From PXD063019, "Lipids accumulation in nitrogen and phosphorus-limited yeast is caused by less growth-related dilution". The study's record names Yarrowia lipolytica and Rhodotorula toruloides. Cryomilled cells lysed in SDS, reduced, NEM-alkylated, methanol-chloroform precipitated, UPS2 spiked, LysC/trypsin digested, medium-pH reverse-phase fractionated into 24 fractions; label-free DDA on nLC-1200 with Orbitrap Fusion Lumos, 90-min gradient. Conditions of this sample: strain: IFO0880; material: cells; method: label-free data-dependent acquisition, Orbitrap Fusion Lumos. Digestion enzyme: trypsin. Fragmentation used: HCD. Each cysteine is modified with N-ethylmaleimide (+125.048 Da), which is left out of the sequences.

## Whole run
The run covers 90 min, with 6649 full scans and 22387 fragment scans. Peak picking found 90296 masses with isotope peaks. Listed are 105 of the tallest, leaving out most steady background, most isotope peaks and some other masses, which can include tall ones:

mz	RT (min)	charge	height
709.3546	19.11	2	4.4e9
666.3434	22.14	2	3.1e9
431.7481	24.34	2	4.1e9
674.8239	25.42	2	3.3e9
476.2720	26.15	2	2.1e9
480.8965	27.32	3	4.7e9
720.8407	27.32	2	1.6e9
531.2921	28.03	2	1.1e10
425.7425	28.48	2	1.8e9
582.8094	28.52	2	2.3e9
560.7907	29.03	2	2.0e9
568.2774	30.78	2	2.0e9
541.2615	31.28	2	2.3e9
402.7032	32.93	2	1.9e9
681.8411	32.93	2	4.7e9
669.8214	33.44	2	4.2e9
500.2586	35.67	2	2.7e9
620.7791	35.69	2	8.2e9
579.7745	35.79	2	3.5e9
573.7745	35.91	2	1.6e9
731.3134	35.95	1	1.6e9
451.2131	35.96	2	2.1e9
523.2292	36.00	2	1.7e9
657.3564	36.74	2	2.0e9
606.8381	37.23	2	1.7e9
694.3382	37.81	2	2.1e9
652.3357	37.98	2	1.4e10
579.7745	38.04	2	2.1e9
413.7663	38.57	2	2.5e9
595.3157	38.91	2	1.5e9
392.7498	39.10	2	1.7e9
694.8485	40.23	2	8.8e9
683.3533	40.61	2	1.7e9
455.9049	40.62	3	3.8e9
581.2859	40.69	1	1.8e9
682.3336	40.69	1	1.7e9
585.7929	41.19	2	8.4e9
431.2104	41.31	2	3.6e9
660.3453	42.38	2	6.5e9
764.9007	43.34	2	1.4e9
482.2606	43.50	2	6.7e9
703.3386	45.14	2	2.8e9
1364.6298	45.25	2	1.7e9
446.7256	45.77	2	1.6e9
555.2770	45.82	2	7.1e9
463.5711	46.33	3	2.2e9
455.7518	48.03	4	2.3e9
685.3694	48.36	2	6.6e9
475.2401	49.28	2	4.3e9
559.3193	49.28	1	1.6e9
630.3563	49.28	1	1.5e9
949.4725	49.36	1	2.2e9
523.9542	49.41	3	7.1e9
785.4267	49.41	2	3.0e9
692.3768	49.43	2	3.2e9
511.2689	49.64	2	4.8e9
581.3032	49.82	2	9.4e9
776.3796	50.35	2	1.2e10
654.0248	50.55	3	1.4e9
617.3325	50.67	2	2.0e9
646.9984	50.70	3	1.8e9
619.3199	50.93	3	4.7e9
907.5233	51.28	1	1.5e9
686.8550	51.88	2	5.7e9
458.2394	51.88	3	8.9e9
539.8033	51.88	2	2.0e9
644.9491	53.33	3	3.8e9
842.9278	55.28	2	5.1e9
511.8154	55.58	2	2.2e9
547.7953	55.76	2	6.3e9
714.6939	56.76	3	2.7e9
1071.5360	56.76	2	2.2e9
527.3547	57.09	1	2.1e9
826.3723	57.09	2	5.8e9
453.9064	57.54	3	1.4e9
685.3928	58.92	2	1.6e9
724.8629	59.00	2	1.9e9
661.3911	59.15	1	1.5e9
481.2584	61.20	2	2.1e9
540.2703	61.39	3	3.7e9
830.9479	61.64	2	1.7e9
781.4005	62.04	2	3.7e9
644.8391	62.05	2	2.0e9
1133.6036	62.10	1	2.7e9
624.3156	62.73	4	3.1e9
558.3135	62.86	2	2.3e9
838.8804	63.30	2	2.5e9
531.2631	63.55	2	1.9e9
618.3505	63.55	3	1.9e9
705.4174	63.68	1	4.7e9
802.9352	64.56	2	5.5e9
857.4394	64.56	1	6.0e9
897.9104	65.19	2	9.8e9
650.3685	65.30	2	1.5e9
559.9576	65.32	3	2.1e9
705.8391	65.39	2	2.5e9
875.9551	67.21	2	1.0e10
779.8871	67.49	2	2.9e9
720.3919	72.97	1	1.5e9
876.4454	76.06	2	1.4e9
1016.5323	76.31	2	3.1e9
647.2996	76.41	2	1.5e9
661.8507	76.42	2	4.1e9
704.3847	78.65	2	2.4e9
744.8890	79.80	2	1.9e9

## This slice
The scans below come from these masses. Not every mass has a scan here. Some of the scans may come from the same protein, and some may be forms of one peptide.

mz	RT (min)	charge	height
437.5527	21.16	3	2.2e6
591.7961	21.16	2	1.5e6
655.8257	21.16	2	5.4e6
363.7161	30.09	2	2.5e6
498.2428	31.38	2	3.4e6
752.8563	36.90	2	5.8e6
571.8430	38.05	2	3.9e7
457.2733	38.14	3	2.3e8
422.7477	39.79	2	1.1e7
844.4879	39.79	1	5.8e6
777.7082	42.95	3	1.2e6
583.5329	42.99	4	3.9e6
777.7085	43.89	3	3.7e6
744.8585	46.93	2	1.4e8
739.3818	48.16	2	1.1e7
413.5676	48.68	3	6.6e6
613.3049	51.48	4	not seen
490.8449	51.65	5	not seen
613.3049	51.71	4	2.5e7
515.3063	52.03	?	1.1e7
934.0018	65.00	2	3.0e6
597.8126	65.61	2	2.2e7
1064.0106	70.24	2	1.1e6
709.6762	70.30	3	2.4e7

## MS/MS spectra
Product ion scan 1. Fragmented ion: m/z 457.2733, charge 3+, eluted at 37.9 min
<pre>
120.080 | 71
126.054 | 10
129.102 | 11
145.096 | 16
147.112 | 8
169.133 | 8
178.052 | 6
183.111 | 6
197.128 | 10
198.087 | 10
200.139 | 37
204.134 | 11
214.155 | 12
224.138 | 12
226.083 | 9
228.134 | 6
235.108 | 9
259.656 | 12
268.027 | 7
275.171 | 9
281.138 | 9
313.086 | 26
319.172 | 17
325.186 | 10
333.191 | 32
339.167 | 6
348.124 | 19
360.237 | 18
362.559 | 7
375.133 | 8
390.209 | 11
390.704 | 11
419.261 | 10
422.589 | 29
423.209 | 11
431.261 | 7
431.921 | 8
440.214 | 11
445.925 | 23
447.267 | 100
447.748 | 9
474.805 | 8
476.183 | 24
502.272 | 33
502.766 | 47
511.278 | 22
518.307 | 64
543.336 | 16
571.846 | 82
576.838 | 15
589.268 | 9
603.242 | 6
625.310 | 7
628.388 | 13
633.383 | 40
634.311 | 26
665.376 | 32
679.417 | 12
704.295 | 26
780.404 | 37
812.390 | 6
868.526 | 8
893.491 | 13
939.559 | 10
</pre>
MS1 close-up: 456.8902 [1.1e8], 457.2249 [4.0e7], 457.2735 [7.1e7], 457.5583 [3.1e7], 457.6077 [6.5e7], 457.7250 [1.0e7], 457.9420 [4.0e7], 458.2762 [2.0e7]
Potential peptides:
- NLGHLRPPPIAGK, probability 99%
Protein: DNA-directed RNA polymerase subunit (FGENESH: predicted gene_5.196, A0A0K3CE40)
Ion assignments: y1 at 147.112 | y2 at 204.134 | y3 at 275.171 | y7 at 679.417 | y9(2+) at 474.805 | y10(2+) at 543.336 | y10(3+) at 362.559 | y11(2+) at 571.846 | y12(2+) at 628.388 | y12(3+) at 419.261 | b2 at 228.134 | y1-H2O at 129.102 | a2 at 200.139

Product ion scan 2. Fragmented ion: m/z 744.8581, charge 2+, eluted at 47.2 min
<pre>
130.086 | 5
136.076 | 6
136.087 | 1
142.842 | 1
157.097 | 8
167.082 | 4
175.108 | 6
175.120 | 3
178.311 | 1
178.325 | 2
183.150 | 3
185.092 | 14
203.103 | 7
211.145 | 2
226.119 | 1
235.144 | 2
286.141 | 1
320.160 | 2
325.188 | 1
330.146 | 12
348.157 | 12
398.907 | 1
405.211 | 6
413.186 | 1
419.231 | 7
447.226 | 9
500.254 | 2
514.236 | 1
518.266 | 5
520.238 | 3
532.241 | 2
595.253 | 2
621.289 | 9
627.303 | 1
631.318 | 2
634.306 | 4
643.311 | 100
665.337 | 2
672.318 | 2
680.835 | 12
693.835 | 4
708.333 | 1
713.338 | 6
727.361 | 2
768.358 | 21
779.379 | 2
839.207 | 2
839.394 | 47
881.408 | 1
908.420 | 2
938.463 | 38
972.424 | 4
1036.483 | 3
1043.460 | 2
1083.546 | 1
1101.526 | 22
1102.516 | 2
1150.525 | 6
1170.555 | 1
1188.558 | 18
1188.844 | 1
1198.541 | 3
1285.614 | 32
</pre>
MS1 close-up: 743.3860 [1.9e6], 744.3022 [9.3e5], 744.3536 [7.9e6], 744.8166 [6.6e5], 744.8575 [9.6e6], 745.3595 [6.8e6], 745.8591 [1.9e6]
Potential peptides:
- GAPLNQEALSDSMR, probability 90%
Protein: electron-transferring-flavoprotein dehydrogenase (FGENESH: predicted gene_12.135, A0A0K3CKC2)
Ion assignments: y1 at 175.120 | y5 at 595.253 | y6 at 708.333 | y7 at 779.379 | y8 at 908.420 | y9 at 1036.483 | y10 at 1150.525 | y12(2+) at 680.835 | b3 at 226.119 | y12-NH3(2+) at 672.318

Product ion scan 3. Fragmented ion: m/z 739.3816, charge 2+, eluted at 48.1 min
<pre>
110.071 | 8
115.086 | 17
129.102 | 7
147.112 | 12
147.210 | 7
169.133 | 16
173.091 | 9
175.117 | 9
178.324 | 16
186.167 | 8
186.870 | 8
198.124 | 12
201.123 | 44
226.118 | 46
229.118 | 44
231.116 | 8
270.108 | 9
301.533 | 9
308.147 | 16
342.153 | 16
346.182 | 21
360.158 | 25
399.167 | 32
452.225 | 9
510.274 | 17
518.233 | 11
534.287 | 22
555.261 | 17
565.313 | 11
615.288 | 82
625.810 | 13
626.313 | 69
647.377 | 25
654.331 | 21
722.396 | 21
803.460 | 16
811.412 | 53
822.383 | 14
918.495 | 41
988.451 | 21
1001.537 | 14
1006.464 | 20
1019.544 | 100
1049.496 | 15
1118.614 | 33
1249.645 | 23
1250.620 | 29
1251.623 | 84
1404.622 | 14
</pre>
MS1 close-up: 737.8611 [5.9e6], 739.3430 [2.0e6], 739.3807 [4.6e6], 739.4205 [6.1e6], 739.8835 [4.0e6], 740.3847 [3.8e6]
Potential peptides:
- EVMVTDGVIGTQTK, probability 99%
Protein: DNA-directed RNA polymerase subunit (FGENESH: predicted gene_5.196, A0A0K3CE40)
Ion assignments: y1 at 147.112 | y5 at 534.287 | y6 at 647.377 | y8 at 803.460 | y9 at 918.495 | y10 at 1019.544 | y10(2+) at 510.274 | y11 at 1118.614 | y12 at 1249.645 | b2 at 229.118 | b3 at 360.158 | y1-H2O at 129.102 | y10-H2O at 1001.537 | b3-H2O at 342.153 | a2 at 201.123

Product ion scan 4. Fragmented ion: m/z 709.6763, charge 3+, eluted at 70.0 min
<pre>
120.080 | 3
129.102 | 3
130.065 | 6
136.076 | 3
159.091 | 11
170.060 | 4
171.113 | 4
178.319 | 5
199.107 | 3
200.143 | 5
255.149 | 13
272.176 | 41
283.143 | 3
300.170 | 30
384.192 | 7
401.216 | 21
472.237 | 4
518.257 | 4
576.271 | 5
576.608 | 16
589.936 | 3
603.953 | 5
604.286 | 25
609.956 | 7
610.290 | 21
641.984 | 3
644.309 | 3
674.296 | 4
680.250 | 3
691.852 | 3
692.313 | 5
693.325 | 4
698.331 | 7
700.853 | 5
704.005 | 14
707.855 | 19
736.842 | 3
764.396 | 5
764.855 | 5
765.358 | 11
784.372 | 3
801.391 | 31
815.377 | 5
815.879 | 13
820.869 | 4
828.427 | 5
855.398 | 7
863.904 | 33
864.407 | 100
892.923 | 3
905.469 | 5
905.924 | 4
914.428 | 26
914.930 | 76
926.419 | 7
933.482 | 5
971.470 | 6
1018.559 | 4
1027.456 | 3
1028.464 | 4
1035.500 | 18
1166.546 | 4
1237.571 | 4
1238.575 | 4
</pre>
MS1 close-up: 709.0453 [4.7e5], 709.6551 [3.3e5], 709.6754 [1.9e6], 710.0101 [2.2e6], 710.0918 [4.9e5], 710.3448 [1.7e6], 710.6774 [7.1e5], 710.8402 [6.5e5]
Potential peptides:
- WLTPTGSFAMPHPPQMSNK, probability 90%
Protein: electron-transferring-flavoprotein dehydrogenase (FGENESH: predicted gene_12.135, A0A0K3CKC2)
Ion assignments: y7 at 801.391 | y9 at 1035.500 | y9(2+) at 518.257 | y10 at 1166.546 | y11 at 1237.571 | y14(2+) at 764.855 | y15(2+) at 815.377 | y16(2+) at 863.904 | y16(3+) at 576.271 | y17(2+) at 914.428 | y17(3+) at 609.956 | b2 at 300.170 | b3 at 401.216 | y1-H2O at 129.102 | y7-NH3 at 784.372 | y11-H2O(2+) at 610.290 | y16-NH3(2+) at 855.398 | y17-NH3(2+) at 905.924 | a2 at 272.176 | precursor-NH3(3+) at 704.005 | int. TP-CO at 171.113 | int. TP at 199.107 | imm F at 120.080 | imm W at 159.091 | y11 iso1 at 1238.575

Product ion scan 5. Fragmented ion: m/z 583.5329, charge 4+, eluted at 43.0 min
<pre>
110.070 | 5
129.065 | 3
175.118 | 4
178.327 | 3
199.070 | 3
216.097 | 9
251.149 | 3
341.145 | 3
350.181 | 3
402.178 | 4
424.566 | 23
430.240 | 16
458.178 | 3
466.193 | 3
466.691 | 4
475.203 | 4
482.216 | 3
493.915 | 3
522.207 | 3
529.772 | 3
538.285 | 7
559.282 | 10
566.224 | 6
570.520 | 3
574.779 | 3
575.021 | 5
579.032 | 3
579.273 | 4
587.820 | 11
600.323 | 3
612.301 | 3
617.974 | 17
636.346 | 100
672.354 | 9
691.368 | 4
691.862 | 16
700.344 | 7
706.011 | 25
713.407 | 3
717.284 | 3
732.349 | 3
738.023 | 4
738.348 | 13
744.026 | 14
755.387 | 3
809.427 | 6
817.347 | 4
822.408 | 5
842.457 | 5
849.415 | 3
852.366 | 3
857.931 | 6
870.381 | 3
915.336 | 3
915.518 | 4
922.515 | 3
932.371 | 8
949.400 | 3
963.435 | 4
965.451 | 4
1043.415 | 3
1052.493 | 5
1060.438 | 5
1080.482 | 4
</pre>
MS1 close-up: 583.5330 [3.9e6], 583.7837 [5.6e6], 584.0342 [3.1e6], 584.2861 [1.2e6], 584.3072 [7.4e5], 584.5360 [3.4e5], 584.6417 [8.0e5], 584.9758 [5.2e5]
Potential peptides:
- TNTYHAEDQPVH(ox)LHIEPSAR, probability 90%
Protein: electron-transferring-flavoprotein dehydrogenase (FGENESH: predicted gene_12.135, A0A0K3CKC2)
Ion assignments: y1 at 175.118 | y4 at 430.240 | y5 at 559.282 | y7 at 809.427 | y8 at 922.515 | y9(2+) at 538.285 | y10(2+) at 587.820 | y11(2+) at 636.346 | y11(3+) at 424.566 | y14(2+) at 822.408 | y15(2+) at 857.931 | y16(3+) at 617.974 | y18(3+) at 706.011 | y19(3+) at 744.026 | b2 at 216.097 | b7 at 817.347 | b8 at 932.371 | b8(2+) at 466.691 | b9 at 1060.438 | y9-NH3(2+) at 529.772 | y12-H2O(2+) at 691.368 | y12-NH3(2+) at 691.862 | y15-NH3(2+) at 849.415 | b2-NH3 at 199.070 | b8-NH3(2+) at 458.178 | b9-NH3 at 1043.415 | b9-NH3(2+) at 522.207 | precursor-H2O(4+) at 579.032 | precursor-NH3(4+) at 579.273 | int. LH at 251.149 | int. DQP at 341.145 | int. PVH(ox) at 350.181 | int. TYH at 402.178 | int. PVH(ox)LH at 600.323 | int. PVH(ox)LHI at 713.407 | imm H at 110.070

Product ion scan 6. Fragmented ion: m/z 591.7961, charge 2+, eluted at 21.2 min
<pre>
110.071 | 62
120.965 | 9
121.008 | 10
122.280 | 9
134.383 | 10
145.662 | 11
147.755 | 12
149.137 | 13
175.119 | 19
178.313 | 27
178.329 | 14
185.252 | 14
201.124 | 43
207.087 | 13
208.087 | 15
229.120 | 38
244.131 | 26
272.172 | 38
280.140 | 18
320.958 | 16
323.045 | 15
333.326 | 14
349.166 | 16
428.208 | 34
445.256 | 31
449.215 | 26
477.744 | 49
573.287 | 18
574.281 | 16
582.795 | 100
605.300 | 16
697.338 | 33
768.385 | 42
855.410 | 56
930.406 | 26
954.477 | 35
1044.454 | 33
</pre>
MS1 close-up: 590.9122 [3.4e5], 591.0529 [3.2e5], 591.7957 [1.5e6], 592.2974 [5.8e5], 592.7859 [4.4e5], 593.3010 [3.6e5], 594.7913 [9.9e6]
Potential peptides:
- EVVSAHDGVNR, probability 99%
Protein: RHTO0S27e01574g1_1 (RHTO0S_27e01574g, A0A061BHT4)
Ion assignments: y1 at 175.119 | y4 at 445.256 | y6 at 697.338 | y6(2+) at 349.166 | y7 at 768.385 | y8 at 855.410 | y8(2+) at 428.208 | y9 at 954.477 | y9(2+) at 477.744 | b2 at 229.120 | b6-H2O at 605.300 | a2 at 201.124 | precursor-H2O(2+) at 582.795 | imm H at 110.071

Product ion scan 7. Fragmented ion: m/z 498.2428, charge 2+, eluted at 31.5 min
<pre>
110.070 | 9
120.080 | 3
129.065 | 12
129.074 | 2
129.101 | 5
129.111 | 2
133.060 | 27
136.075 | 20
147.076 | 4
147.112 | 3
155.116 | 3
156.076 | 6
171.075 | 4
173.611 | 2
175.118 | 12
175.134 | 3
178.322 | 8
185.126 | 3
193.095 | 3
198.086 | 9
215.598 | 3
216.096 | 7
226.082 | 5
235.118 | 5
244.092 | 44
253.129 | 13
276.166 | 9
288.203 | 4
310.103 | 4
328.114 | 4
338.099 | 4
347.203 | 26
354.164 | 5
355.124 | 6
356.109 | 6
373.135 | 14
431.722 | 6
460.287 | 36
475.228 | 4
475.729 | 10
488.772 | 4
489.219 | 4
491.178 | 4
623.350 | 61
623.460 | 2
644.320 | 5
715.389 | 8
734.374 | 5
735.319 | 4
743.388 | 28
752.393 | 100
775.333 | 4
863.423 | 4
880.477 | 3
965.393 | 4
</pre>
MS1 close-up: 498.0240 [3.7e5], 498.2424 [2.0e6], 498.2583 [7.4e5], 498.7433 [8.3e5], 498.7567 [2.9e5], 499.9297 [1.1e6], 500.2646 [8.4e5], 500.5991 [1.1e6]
Potential peptides:
- NEEYLATR, probability 99%
Protein: DNA-directed RNA polymerase subunit (FGENESH: predicted gene_5.196, A0A0K3CE40) (or a close relative)
Ion assignments: y1 at 175.118 | y2 at 276.166 | y3 at 347.203 | y4 at 460.287 | y5 at 623.350 | y6 at 752.393 | b2 at 244.092 | b3 at 373.135 | y6-H2O at 734.374 | y7-H2O at 863.423 | b2-H2O at 226.082 | b3-H2O at 355.124 | b3-NH3 at 356.109 | a2 at 216.096 | int. LA at 185.126 | imm Y at 136.075

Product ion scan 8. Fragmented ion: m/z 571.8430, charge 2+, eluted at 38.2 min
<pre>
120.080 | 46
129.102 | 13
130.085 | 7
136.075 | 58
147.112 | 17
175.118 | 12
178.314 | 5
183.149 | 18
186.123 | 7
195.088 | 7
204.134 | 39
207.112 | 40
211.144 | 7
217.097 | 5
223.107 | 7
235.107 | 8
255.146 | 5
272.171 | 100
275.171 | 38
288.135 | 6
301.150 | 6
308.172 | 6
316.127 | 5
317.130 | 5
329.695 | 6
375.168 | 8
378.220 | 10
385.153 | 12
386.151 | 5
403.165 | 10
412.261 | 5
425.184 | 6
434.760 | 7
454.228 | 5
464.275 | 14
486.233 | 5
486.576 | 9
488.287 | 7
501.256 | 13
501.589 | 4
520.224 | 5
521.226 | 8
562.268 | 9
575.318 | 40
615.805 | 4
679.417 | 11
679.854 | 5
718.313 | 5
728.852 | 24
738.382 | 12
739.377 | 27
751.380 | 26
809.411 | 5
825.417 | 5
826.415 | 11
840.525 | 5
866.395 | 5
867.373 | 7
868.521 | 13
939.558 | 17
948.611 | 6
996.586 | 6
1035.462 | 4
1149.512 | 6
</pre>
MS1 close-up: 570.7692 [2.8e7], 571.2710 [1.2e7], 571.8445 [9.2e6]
Relative to scan 1, the neutral mass is about 227.13 Da lighter. Recurring here: that scan's y1, y2, y3 and y7.
Potential peptides:
- GHLRPPPIAGK, probability 99%
Protein: DNA-directed RNA polymerase subunit (FGENESH: predicted gene_5.196, A0A0K3CE40)
Ion assignments: y1 at 147.112 | y2 at 204.134 | y3 at 275.171 | y7 at 679.417 | y9 at 948.611 | b2 at 195.088 | b3 at 308.172 | b4 at 464.275 | b6(2+) at 329.695 | b7(2+) at 378.220 | b8 at 868.521 | b8(2+) at 434.760 | b9 at 939.558 | b10 at 996.586 | y1-H2O at 129.102 | y1-NH3 at 130.085 | y2-H2O at 186.123 | a8 at 840.525

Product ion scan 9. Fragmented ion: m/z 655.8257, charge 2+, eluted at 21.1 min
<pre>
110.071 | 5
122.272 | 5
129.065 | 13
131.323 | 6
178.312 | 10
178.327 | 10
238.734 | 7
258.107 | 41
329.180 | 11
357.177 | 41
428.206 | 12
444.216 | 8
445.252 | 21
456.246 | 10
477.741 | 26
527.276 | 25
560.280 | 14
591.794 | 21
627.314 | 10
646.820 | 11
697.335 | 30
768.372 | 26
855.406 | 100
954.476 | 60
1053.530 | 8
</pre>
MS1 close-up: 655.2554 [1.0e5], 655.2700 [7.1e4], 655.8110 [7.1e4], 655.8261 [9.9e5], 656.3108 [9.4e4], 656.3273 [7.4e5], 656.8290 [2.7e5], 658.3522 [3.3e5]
Compared with scan 6, the neutral mass is about 128.06 Da heavier. The two peak together, so the shorter may have broken off the longer in the ion source. Shared peaks include that scan's y4, y6, y7, y8, y8(2+), y9 and y9(2+). Moved by the same mass: scan 6's b2 to 357.177 (b4 here).
Potential peptides:
- GAEVVSAHDGVNR, probability 99%
Protein: RHTO0S27e01574g1_1 (RHTO0S_27e01574g, A0A061BHT4)
Ion assignments: y4 at 445.252 | y5 at 560.280 | y6 at 697.335 | y7 at 768.372 | y8 at 855.406 | y8(2+) at 428.206 | y9 at 954.476 | y9(2+) at 477.741 | y10 at 1053.530 | y10(2+) at 527.276 | y11(2+) at 591.794 | y12(2+) at 627.314 | b2 at 129.065 | b3 at 258.107 | b4 at 357.177 | b5 at 456.246 | a4 at 329.180 | precursor-H2O(2+) at 646.820 | imm H at 110.071

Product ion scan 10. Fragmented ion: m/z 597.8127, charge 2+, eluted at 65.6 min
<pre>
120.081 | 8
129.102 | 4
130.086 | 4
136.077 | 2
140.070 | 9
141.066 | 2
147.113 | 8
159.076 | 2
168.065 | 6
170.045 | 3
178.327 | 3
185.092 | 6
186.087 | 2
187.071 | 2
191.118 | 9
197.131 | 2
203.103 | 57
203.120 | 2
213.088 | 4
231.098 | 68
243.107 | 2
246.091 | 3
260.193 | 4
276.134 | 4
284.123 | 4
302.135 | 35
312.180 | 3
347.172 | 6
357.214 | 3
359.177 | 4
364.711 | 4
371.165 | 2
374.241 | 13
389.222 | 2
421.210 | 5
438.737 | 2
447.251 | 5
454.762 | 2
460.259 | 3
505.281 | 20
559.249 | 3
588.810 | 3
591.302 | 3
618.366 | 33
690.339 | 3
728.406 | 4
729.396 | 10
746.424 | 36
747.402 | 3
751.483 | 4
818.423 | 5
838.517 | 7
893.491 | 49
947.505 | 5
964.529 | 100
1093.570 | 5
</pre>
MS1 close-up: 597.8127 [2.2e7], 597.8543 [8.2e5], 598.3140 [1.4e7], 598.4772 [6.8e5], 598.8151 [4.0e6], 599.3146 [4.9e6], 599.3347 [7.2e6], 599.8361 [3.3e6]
Potential peptides:
- TEAFQLMNIK, probability 99%
Protein: DNA-directed RNA polymerase subunit (FGENESH: predicted gene_5.196, A0A0K3CE40)
Ion assignments: y1 at 147.113 | y2 at 260.193 | y3 at 374.241 | y4 at 505.281 | y5 at 618.366 | y6 at 746.424 | y7 at 893.491 | y7(2+) at 447.251 | y8 at 964.529 | y9 at 1093.570 | b2 at 231.098 | b3 at 302.135 | b6 at 690.339 | y1-H2O at 129.102 | y1-NH3 at 130.086 | y3-NH3 at 357.214 | y6-NH3 at 729.396 | y7-NH3(2+) at 438.737 | y8-NH3 at 947.505 | b2-H2O at 213.088 | b3-H2O at 284.123 | b5-H2O at 559.249 | a2 at 203.103 | precursor-H2O(2+) at 588.810 | int. MN at 246.091 | int. FQ at 276.134 | int. AFQ at 347.172 | int. LMN at 359.177 | int. AFQL at 460.259 | imm F at 120.081

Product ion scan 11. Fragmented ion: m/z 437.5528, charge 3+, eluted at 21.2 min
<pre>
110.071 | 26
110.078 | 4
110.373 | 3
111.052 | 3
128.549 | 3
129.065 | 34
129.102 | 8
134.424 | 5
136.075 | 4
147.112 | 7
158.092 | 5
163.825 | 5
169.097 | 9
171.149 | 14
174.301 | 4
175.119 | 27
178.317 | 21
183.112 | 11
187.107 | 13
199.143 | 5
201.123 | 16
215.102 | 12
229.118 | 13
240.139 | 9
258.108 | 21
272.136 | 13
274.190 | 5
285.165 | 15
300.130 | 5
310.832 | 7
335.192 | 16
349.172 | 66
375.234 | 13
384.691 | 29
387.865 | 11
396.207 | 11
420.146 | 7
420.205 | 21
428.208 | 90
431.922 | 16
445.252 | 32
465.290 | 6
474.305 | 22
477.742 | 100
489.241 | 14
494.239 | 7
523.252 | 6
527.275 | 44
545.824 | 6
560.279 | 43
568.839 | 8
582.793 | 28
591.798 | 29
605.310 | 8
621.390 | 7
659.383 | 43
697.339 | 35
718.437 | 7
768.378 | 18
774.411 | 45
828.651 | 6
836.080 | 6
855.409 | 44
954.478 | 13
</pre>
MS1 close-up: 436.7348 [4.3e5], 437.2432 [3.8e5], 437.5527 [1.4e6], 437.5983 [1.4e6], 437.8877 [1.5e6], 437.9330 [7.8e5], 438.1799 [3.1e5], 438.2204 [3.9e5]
Same neutral mass as scan 9, in a different charge state and at about the same time. The peaks in common include scan 9's y6, y7, y8, y8(2+), y9, y9(2+), y10(2+) and y11(2+).
Potential peptides:
- GAEVVSAHDGVNR, probability 99%
Protein: RHTO0S27e01574g1_1 (RHTO0S_27e01574g, A0A061BHT4)
Ion assignments: y1 at 175.119 | y4 at 445.252 | y5 at 560.279 | y6 at 697.339 | y6(2+) at 349.172 | y7 at 768.378 | y7(2+) at 384.691 | y8 at 855.409 | y8(2+) at 428.208 | y9 at 954.478 | y9(2+) at 477.742 | y10(2+) at 527.275 | y11(2+) at 591.798 | b2 at 129.065 | b3 at 258.108 | y1-NH3 at 158.092 | y2-NH3 at 272.136 | y11-H2O(2+) at 582.793 | int. VS-H2O at 169.097 | int. VV-CO at 171.149 | int. VS at 187.107 | int. VV at 199.143 | int. EV-CO at 201.123 | int. EV at 229.118 | imm H at 110.071

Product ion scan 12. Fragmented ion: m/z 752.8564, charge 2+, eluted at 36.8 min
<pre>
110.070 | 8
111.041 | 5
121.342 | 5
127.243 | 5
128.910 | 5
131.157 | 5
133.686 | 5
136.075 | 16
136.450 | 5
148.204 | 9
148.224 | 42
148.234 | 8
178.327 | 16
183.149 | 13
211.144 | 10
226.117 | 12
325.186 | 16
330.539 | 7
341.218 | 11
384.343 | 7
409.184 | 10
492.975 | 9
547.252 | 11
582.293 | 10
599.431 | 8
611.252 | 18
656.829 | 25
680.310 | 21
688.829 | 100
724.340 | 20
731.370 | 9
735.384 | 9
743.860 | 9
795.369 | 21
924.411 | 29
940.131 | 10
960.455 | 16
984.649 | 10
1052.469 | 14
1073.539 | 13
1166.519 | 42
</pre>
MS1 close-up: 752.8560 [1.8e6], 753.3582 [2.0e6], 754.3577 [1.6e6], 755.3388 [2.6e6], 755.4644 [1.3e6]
Relative to scan 2, this peptide measures about 16.00 Da heavier. The peaks in common include that scan's b3. Moved by the same mass: that scan's y5 to 611.252, y6 to 724.340, y7 to 795.369, y8 to 924.411, y9 to 1052.469.
Potential peptides:
- GAPLNQEALSDSM(ox)R, probability 99%
Protein: electron-transferring-flavoprotein dehydrogenase (FGENESH: predicted gene_12.135, A0A0K3CKC2)
Ion assignments: y3 at 409.184 | y5 at 611.252 | y6 at 724.340 | y7 at 795.369 | y8 at 924.411 | y9 at 1052.469 | y10 at 1166.519 | y12(2+) at 688.829 | b3 at 226.117 | y5-CH4SO at 547.252 | y7-CH4SO at 731.370 | y12-CH4SO(2+) at 656.829 | y12-NH3(2+) at 680.310 | precursor-H2O(2+) at 743.860 | int. PL-CO at 183.149 | int. PL at 211.144 | int. PLN at 325.186 | int. PLNQE at 582.293

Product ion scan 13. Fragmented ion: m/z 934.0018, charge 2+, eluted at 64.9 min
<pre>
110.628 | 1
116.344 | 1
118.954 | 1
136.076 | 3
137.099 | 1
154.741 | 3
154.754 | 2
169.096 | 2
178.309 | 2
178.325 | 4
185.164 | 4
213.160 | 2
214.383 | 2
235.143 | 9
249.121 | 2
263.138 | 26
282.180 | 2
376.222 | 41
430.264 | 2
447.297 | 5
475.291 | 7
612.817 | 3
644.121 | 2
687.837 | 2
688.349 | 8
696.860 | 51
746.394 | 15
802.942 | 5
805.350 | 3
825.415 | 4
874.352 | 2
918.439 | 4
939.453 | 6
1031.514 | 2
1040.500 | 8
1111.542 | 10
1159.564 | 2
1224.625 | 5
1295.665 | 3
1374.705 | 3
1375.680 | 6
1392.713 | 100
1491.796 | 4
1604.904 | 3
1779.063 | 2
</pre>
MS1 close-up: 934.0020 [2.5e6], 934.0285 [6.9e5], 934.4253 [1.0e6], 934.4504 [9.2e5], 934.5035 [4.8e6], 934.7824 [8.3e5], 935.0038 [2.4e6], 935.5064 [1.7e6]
Potential peptides:
- YVLVPALATNHGAAQWR, probability 99%
Protein: DNA-directed RNA polymerase subunit (FGENESH: predicted gene_5.196, A0A0K3CE40)
Ion assignments: y6 at 688.349 | y7 at 825.415 | y8 at 939.453 | y9 at 1040.500 | y10 at 1111.542 | y11 at 1224.625 | y11(2+) at 612.817 | y12 at 1295.665 | y13 at 1392.713 | y13(2+) at 696.860 | y14 at 1491.796 | y14(2+) at 746.394 | y15(2+) at 802.942 | b2 at 263.138 | b3 at 376.222 | b4 at 475.291 | y13-H2O at 1374.705 | y13-NH3 at 1375.680 | a2 at 235.143 | a4 at 447.297 | int. PA at 169.096 | int. VL-CO at 185.164 | int. VL at 213.160 | int. PAL at 282.180 | imm Y at 136.076

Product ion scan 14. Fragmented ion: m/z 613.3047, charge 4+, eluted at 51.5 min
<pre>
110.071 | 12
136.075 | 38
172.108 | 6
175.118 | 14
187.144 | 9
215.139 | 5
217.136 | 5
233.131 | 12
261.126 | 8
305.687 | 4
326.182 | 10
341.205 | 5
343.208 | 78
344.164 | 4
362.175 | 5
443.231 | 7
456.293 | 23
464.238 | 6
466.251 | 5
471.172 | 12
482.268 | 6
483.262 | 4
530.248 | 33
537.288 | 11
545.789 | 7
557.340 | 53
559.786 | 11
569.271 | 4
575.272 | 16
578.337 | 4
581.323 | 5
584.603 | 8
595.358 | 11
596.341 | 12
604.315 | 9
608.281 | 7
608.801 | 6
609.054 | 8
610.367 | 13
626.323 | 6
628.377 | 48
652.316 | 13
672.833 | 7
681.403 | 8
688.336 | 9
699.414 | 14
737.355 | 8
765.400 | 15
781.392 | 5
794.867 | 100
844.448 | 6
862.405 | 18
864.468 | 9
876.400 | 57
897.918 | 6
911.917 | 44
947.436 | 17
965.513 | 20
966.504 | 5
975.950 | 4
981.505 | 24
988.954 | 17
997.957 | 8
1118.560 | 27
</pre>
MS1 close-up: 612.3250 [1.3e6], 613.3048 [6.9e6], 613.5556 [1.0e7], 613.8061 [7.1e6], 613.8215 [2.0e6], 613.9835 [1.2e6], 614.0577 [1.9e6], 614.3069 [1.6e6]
Potential peptides:
- GRVPWTFHHPEEDYAATLPAR, probability 99%
Protein: electron-transferring-flavoprotein dehydrogenase (FGENESH: predicted gene_12.135, A0A0K3CKC2)
Ion assignments: y1 at 175.118 | y3 at 343.208 | y3(2+) at 172.108 | y4 at 456.293 | y5 at 557.340 | y6 at 628.377 | y7 at 699.414 | b7 at 844.448 | b8 at 981.505 | b9 at 1118.560 | b9(2+) at 559.786 | b11(2+) at 672.833 | b12(2+) at 737.355 | b13(2+) at 794.867 | b13(3+) at 530.248 | b14(2+) at 876.400 | b14(3+) at 584.603 | b15(2+) at 911.917 | b15(3+) at 608.281 | b16(2+) at 947.436 | b17(2+) at 997.957 | y3-NH3 at 326.182 | y6-H2O at 610.367 | y6-H2O(2+) at 305.687 | y7-H2O at 681.403 | y7-H2O(2+) at 341.205 | b17-H2O(2+) at 988.954 | precursor-H2O(4+) at 608.801 | precursor-NH3(4+) at 609.054 | int. TL-CO at 187.144 | int. TL at 215.139 | int. PEED at 471.172 | imm H at 110.071 | imm Y at 136.075

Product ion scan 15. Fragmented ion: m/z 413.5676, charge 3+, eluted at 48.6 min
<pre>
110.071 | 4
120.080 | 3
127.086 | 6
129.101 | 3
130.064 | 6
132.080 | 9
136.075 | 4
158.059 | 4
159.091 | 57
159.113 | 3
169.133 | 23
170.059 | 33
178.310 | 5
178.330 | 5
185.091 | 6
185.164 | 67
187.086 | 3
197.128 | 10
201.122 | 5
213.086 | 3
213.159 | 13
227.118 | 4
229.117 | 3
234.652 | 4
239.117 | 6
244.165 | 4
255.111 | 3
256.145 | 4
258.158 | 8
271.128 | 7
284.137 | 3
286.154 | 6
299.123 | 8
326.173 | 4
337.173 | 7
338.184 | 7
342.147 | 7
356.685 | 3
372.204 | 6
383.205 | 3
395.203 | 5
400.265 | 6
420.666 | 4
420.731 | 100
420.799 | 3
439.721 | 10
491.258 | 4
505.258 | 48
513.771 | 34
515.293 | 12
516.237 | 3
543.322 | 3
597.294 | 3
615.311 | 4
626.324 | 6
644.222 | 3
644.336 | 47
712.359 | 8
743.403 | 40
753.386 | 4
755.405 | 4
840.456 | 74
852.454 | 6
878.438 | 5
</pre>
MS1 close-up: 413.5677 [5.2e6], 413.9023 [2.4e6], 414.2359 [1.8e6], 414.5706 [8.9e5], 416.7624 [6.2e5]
Potential peptides:
- LVWPVEDRPK, probability 99%
Protein: DNA-directed RNA polymerase subunit (FGENESH: predicted gene_5.196, A0A0K3CE40)
Ion assignments: y2 at 244.165 | y3 at 400.265 | y4 at 515.293 | y5 at 644.336 | y6 at 743.403 | y6(2+) at 372.204 | y7 at 840.456 | y7(2+) at 420.731 | y8(2+) at 513.771 | b2 at 213.159 | y1-H2O at 129.101 | y5-H2O at 626.324 | y8-NH3(2+) at 505.258 | a2 at 185.164 | int. PV-CO at 169.133 | int. PV at 197.128 | int. VE-CO at 201.122 | int. VE at 229.117 | int. WP-CO at 256.145 | int. VW-CO at 258.158 | int. WP at 284.137 | int. VW at 286.154 | int. PVE at 326.173 | int. VWP at 383.205 | int. PVEDR at 597.294 | imm W at 159.091

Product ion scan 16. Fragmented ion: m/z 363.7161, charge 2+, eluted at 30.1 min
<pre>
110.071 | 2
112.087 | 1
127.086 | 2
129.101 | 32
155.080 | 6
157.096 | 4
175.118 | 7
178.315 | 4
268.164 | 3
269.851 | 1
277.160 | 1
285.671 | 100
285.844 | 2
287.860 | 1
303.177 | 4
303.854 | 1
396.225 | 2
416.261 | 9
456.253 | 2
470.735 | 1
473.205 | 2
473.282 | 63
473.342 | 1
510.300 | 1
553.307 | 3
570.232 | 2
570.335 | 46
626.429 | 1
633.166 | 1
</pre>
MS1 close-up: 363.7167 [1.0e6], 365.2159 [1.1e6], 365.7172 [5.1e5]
Potential peptides:
- GVPGLQR, probability 95%
Protein: DNA-directed RNA polymerase subunit (FGENESH: predicted gene_5.196, A0A0K3CE40)
Ion assignments: y1 at 175.118 | y2 at 303.177 | y3 at 416.261 | y4 at 473.282 | y5 at 570.335 | y5(2+) at 285.671 | b2 at 157.096 | y4-NH3 at 456.253 | y5-NH3 at 553.307 | y5-NH3(2+) at 277.160 | a2 at 129.101 | int. PG-CO at 127.086 | int. PG at 155.080 | int. PGL at 268.164 | int. PGLQ at 396.225 | imm R-NH3 at 112.087

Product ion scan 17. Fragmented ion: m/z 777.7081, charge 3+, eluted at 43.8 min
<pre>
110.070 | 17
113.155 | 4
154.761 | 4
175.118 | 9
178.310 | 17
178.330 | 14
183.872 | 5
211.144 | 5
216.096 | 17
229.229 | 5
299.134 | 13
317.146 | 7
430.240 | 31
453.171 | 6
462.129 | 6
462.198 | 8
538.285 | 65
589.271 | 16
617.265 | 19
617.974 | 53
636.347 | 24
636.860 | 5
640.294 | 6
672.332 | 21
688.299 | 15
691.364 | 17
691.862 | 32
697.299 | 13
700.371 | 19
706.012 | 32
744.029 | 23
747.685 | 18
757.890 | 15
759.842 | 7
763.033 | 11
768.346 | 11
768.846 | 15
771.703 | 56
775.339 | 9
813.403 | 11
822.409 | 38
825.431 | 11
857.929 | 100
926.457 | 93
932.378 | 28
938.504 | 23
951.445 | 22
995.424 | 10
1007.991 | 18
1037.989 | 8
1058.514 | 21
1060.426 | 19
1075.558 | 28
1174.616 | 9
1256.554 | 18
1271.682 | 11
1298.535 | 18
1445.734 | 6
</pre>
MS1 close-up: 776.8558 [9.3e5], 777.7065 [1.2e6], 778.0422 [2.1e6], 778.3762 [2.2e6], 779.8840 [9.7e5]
The same neutral mass as scan 5, at another charge. A modification may sit on another residue here, which would move the fragments between the two sites. The peaks in common include scan 5's y1, y4, y9(2+), y11(2+), y14(2+), y15(2+), y18(3+) and y19(3+).
Potential peptides:
- TNTYHAEDQPVHLH(ox)IEPSAR, probability 70%
- other, probability 30%
Protein: electron-transferring-flavoprotein dehydrogenase (FGENESH: predicted gene_12.135, A0A0K3CKC2), if the peptide is right
Ion assignments: y1 at 175.118 | y4 at 430.240 | y7 at 825.431 | y8 at 938.504 | y9 at 1075.558 | y9(2+) at 538.285 | y10 at 1174.616 | y11 at 1271.682 | y11(2+) at 636.347 | y12(2+) at 700.371 | y13(2+) at 757.890 | y14(2+) at 822.409 | y15(2+) at 857.929 | y16(2+) at 926.457 | y17(2+) at 1007.991 | y17(3+) at 672.332 | y18(2+) at 1058.514 | y18(3+) at 706.012 | y19(3+) at 744.029 | b2 at 216.096 | b3 at 317.146 | b5 at 617.265 | b6 at 688.299 | b8 at 932.378 | b9 at 1060.426 | b11 at 1256.554 | b12(2+) at 697.299 | b16(2+) at 951.445 | y12-H2O(2+) at 691.364 | y12-NH3(2+) at 691.862 | y14-H2O(2+) at 813.403 | b3-H2O at 299.134 | b4-H2O at 462.198 | a5 at 589.271 | precursor-H2O(3+) at 771.703 | int. HAED at 453.171 | imm H at 110.070

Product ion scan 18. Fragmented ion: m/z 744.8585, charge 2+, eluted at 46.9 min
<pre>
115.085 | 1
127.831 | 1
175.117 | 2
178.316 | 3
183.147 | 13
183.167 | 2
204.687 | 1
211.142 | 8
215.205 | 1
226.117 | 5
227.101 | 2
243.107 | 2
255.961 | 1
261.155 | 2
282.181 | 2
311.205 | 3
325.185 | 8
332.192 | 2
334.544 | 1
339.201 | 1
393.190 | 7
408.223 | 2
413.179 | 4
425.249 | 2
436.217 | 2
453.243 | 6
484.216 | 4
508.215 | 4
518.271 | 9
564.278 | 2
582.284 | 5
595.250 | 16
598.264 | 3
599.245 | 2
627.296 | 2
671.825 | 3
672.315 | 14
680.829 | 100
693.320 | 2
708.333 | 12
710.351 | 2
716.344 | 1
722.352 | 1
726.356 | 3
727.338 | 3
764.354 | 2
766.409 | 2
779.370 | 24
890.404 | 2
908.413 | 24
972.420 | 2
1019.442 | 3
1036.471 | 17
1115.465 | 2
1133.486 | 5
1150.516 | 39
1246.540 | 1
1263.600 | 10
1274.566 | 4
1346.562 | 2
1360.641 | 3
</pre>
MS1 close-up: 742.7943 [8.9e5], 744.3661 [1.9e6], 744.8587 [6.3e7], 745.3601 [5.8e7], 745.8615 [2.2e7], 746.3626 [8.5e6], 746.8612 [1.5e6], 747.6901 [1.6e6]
The same precursor as scan 2 and at about the same time. Recurring here: that scan's y1, y5, y6, y7, y8, y9, y10 and y12(2+).
Potential peptides:
- GAPLNQEALSDSMR, probability 99%
Protein: electron-transferring-flavoprotein dehydrogenase (FGENESH: predicted gene_12.135, A0A0K3CKC2)
Ion assignments: y1 at 175.117 | y3 at 393.190 | y4 at 508.215 | y5 at 595.250 | y6 at 708.333 | y7 at 779.370 | y8 at 908.413 | y9 at 1036.471 | y10 at 1150.516 | y11 at 1263.600 | y12 at 1360.641 | y12(2+) at 680.829 | y13(2+) at 716.344 | b3 at 226.117 | b4 at 339.201 | b5 at 453.243 | b7 at 710.351 | y8-H2O at 890.404 | y9-NH3 at 1019.442 | y10-NH3 at 1133.486 | y12-H2O(2+) at 671.825 | y12-NH3(2+) at 672.315 | b5-NH3 at 436.217 | b6-NH3 at 564.278 | b7-NH3 at 693.320 | b8-NH3 at 764.354 | a4 at 311.205 | a5 at 425.249 | int. PL-CO at 183.147 | int. PL at 211.142 | int. NQ at 243.107 | int. APL at 282.181 | int. PLN at 325.185 | int. PLNQE at 582.284

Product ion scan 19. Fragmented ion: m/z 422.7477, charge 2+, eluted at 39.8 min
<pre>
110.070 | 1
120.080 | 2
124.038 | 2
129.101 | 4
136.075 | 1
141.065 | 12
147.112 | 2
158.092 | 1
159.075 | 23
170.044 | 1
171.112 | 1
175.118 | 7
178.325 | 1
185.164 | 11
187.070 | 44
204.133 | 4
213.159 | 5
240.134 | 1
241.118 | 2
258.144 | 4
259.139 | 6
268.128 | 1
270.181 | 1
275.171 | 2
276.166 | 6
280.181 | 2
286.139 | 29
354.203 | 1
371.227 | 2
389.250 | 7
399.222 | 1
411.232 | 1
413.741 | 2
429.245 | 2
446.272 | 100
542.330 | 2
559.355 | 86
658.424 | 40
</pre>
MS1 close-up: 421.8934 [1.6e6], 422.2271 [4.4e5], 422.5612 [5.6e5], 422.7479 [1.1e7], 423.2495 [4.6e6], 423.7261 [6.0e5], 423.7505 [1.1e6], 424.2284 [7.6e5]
Potential peptides:
- GEVLGITR, probability 99%
Protein: DNA-directed RNA polymerase subunit (FGENESH: predicted gene_5.196, A0A0K3CE40)
Ion assignments: y1 at 175.118 | y2 at 276.166 | y3 at 389.250 | y4 at 446.272 | y5 at 559.355 | y5(2+) at 280.181 | y6 at 658.424 | b2 at 187.070 | b3 at 286.139 | b4 at 399.222 | y1-NH3 at 158.092 | y2-NH3 at 259.139 | y4-NH3 at 429.245 | y5-NH3 at 542.330 | b3-H2O at 268.128 | a2 at 159.075 | a3 at 258.144 | a4 at 371.227 | precursor-H2O(2+) at 413.741 | int. LG at 171.112 | int. VL-CO at 185.164 | int. VL at 213.159 | int. VLG at 270.181

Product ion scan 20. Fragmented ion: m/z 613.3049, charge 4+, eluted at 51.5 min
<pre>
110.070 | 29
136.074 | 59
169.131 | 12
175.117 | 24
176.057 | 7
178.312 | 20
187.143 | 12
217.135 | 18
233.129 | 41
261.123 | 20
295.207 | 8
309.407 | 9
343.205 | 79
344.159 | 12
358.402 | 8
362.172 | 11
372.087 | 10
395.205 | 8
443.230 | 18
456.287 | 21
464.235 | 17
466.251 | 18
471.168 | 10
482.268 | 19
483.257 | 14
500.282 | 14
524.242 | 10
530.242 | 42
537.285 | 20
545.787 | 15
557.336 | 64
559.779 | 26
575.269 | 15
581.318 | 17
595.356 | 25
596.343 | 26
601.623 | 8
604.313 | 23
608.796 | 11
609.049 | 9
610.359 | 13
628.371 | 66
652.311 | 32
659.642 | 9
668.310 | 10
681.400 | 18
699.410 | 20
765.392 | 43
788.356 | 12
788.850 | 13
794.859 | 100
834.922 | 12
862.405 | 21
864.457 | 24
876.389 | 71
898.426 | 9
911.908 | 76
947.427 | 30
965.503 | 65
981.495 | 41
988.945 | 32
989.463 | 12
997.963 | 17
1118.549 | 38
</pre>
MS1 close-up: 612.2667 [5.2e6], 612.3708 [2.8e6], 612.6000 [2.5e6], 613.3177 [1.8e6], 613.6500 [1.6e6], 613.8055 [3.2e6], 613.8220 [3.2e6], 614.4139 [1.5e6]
The same precursor as scan 14 and at about the same time. Shared peaks include scan 14's b15(2+), b16(2+), y1, y3, y4, y5, y6 and y7.
Potential peptides:
- GRVPWTFHHPEEDYAATLPAR, probability 90%
Protein: electron-transferring-flavoprotein dehydrogenase (FGENESH: predicted gene_12.135, A0A0K3CKC2)
Ion assignments: y1 at 175.117 | y3 at 343.205 | y4 at 456.287 | y5 at 557.336 | y6 at 628.371 | y7 at 699.410 | b8 at 981.495 | b9 at 1118.549 | b9(2+) at 559.779 | b13(2+) at 794.859 | b13(3+) at 530.242 | b14(2+) at 876.389 | b15(2+) at 911.908 | b16(2+) at 947.427 | y6-H2O at 610.359 | y7-H2O at 681.400 | b17-H2O(2+) at 988.945 | precursor-H2O(4+) at 608.796 | int. PEED at 471.168 | imm H at 110.070 | imm Y at 136.074 | precursor-H2O(4+) iso1 at 609.049

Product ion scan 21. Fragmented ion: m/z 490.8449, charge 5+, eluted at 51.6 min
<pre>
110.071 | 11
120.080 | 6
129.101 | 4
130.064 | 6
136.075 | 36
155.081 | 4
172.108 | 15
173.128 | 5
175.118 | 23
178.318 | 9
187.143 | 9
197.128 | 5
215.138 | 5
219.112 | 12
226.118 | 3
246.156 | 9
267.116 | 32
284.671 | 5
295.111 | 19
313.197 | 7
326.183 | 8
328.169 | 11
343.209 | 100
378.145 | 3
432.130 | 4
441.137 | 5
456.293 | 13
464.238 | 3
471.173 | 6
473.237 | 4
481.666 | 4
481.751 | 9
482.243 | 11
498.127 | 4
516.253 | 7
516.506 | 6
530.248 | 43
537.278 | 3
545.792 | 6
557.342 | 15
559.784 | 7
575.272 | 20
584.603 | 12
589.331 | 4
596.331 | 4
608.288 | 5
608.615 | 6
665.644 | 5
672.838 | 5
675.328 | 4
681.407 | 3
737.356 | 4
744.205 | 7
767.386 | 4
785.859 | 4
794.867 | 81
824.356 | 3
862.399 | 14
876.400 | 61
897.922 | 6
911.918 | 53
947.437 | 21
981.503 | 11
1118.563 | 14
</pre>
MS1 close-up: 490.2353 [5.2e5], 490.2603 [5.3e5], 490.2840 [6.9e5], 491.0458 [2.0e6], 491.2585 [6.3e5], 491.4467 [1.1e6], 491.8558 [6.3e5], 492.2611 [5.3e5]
Same neutral mass as scan 14, in a different charge state and at about the same time. The peaks in common include that scan's b15(2+), b15(3+), b16(2+), y1, y3, y3(2+), y4 and y5.
Potential peptides:
- GRVPWTFHHPEEDYAATLPAR, probability 99%
Protein: electron-transferring-flavoprotein dehydrogenase (FGENESH: predicted gene_12.135, A0A0K3CKC2)
Ion assignments: y1 at 175.118 | y2 at 246.156 | y3 at 343.209 | y3(2+) at 172.108 | y4 at 456.293 | y5 at 557.342 | b3 at 313.197 | b5 at 596.331 | b8 at 981.503 | b9 at 1118.563 | b9(2+) at 559.784 | b11(2+) at 672.838 | b12(2+) at 737.356 | b13(2+) at 794.867 | b13(3+) at 530.248 | b14(2+) at 876.400 | b14(3+) at 584.603 | b15(2+) at 911.918 | b15(3+) at 608.288 | b16(2+) at 947.437 | b17(3+) at 665.644 | y3-NH3 at 326.183 | y7-H2O at 681.407 | b13-H2O(2+) at 785.859 | int. TL-CO at 187.143 | int. VP at 197.128 | int. TL at 215.138 | int. PEED at 471.173 | imm H at 110.071 | imm F at 120.080 | imm Y at 136.075

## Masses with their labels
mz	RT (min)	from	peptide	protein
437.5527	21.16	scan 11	GAEVVSAHDGVNR	RHTO0S27e01574g1_1 (A0A061BHT4)
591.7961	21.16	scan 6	EVVSAHDGVNR	RHTO0S27e01574g1_1 (A0A061BHT4)
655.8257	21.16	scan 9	GAEVVSAHDGVNR	RHTO0S27e01574g1_1 (A0A061BHT4)
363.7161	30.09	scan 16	GVPGLQR	DNA-directed RNA polymerase subunit (A0A0K3CE40)
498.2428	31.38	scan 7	NEEYLATR	DNA-directed RNA polymerase subunit (A0A0K3CE40) (or a close relative)
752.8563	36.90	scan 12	GAPLNQEALSDSM(ox)R	electron-transferring-flavoprotein dehydrogenase (A0A0K3CKC2)
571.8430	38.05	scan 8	GHLRPPPIAGK	DNA-directed RNA polymerase subunit (A0A0K3CE40)
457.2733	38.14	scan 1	NLGHLRPPPIAGK	DNA-directed RNA polymerase subunit (A0A0K3CE40)
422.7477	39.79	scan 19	GEVLGITR	DNA-directed RNA polymerase subunit (A0A0K3CE40)
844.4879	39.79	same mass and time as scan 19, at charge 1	GEVLGITR	DNA-directed RNA polymerase subunit (A0A0K3CE40)
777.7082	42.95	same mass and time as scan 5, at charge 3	TNTYHAEDQPVH(ox)LHIEPSAR	electron-transferring-flavoprotein dehydrogenase (A0A0K3CKC2)
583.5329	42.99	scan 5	TNTYHAEDQPVH(ox)LHIEPSAR	electron-transferring-flavoprotein dehydrogenase (A0A0K3CKC2)
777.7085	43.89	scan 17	TNTYHAEDQPVHLH(ox)IEPSAR (uncertain)	electron-transferring-flavoprotein dehydrogenase (A0A0K3CKC2), if the peptide is right
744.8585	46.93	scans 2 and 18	GAPLNQEALSDSMR	electron-transferring-flavoprotein dehydrogenase (A0A0K3CKC2)
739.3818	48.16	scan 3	EVMVTDGVIGTQTK	DNA-directed RNA polymerase subunit (A0A0K3CE40)
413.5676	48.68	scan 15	LVWPVEDRPK	DNA-directed RNA polymerase subunit (A0A0K3CE40)
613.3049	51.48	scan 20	GRVPWTFHHPEEDYAATLPAR	electron-transferring-flavoprotein dehydrogenase (A0A0K3CKC2)
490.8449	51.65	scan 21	GRVPWTFHHPEEDYAATLPAR	electron-transferring-flavoprotein dehydrogenase (A0A0K3CKC2)
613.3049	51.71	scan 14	GRVPWTFHHPEEDYAATLPAR	electron-transferring-flavoprotein dehydrogenase (A0A0K3CKC2)
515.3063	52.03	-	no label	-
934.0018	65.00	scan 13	YVLVPALATNHGAAQWR	DNA-directed RNA polymerase subunit (A0A0K3CE40)
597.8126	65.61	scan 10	TEAFQLMNIK	DNA-directed RNA polymerase subunit (A0A0K3CE40)
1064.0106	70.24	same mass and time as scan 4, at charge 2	WLTPTGSFAMPHPPQMSNK	electron-transferring-flavoprotein dehydrogenase (A0A0K3CKC2)
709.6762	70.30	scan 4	WLTPTGSFAMPHPPQMSNK	electron-transferring-flavoprotein dehydrogenase (A0A0K3CKC2)

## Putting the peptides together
- Scans 1, 3, 7, 8, 10, 13, 15, 16 and 19: 9 peptides of DNA-directed RNA polymerase subunit (FGENESH: predicted gene_5.196, A0A0K3CE40). These scans cover residues 14-26, 138-145, 165-181, 183-192, 869-878, 1619-1625, 1647-1660 and 1711-1718 of its 1804 residues. 1 of the peptides could also come from a close relative.
- Scans 2, 4, 5, 12, 14, 18, 20 and 21: 4 peptides of electron-transferring-flavoprotein dehydrogenase (FGENESH: predicted gene_12.135, A0A0K3CKC2). These scans cover residues 207-239, 552-572 and 597-616 of its 1648 residues. Scan 17 may belong here too.
- Scans 6, 9 and 11: 2 peptides of RHTO0S27e01574g1_1 (RHTO0S_27e01574g, A0A061BHT4). These scans cover residues 30-42 of its 522 residues.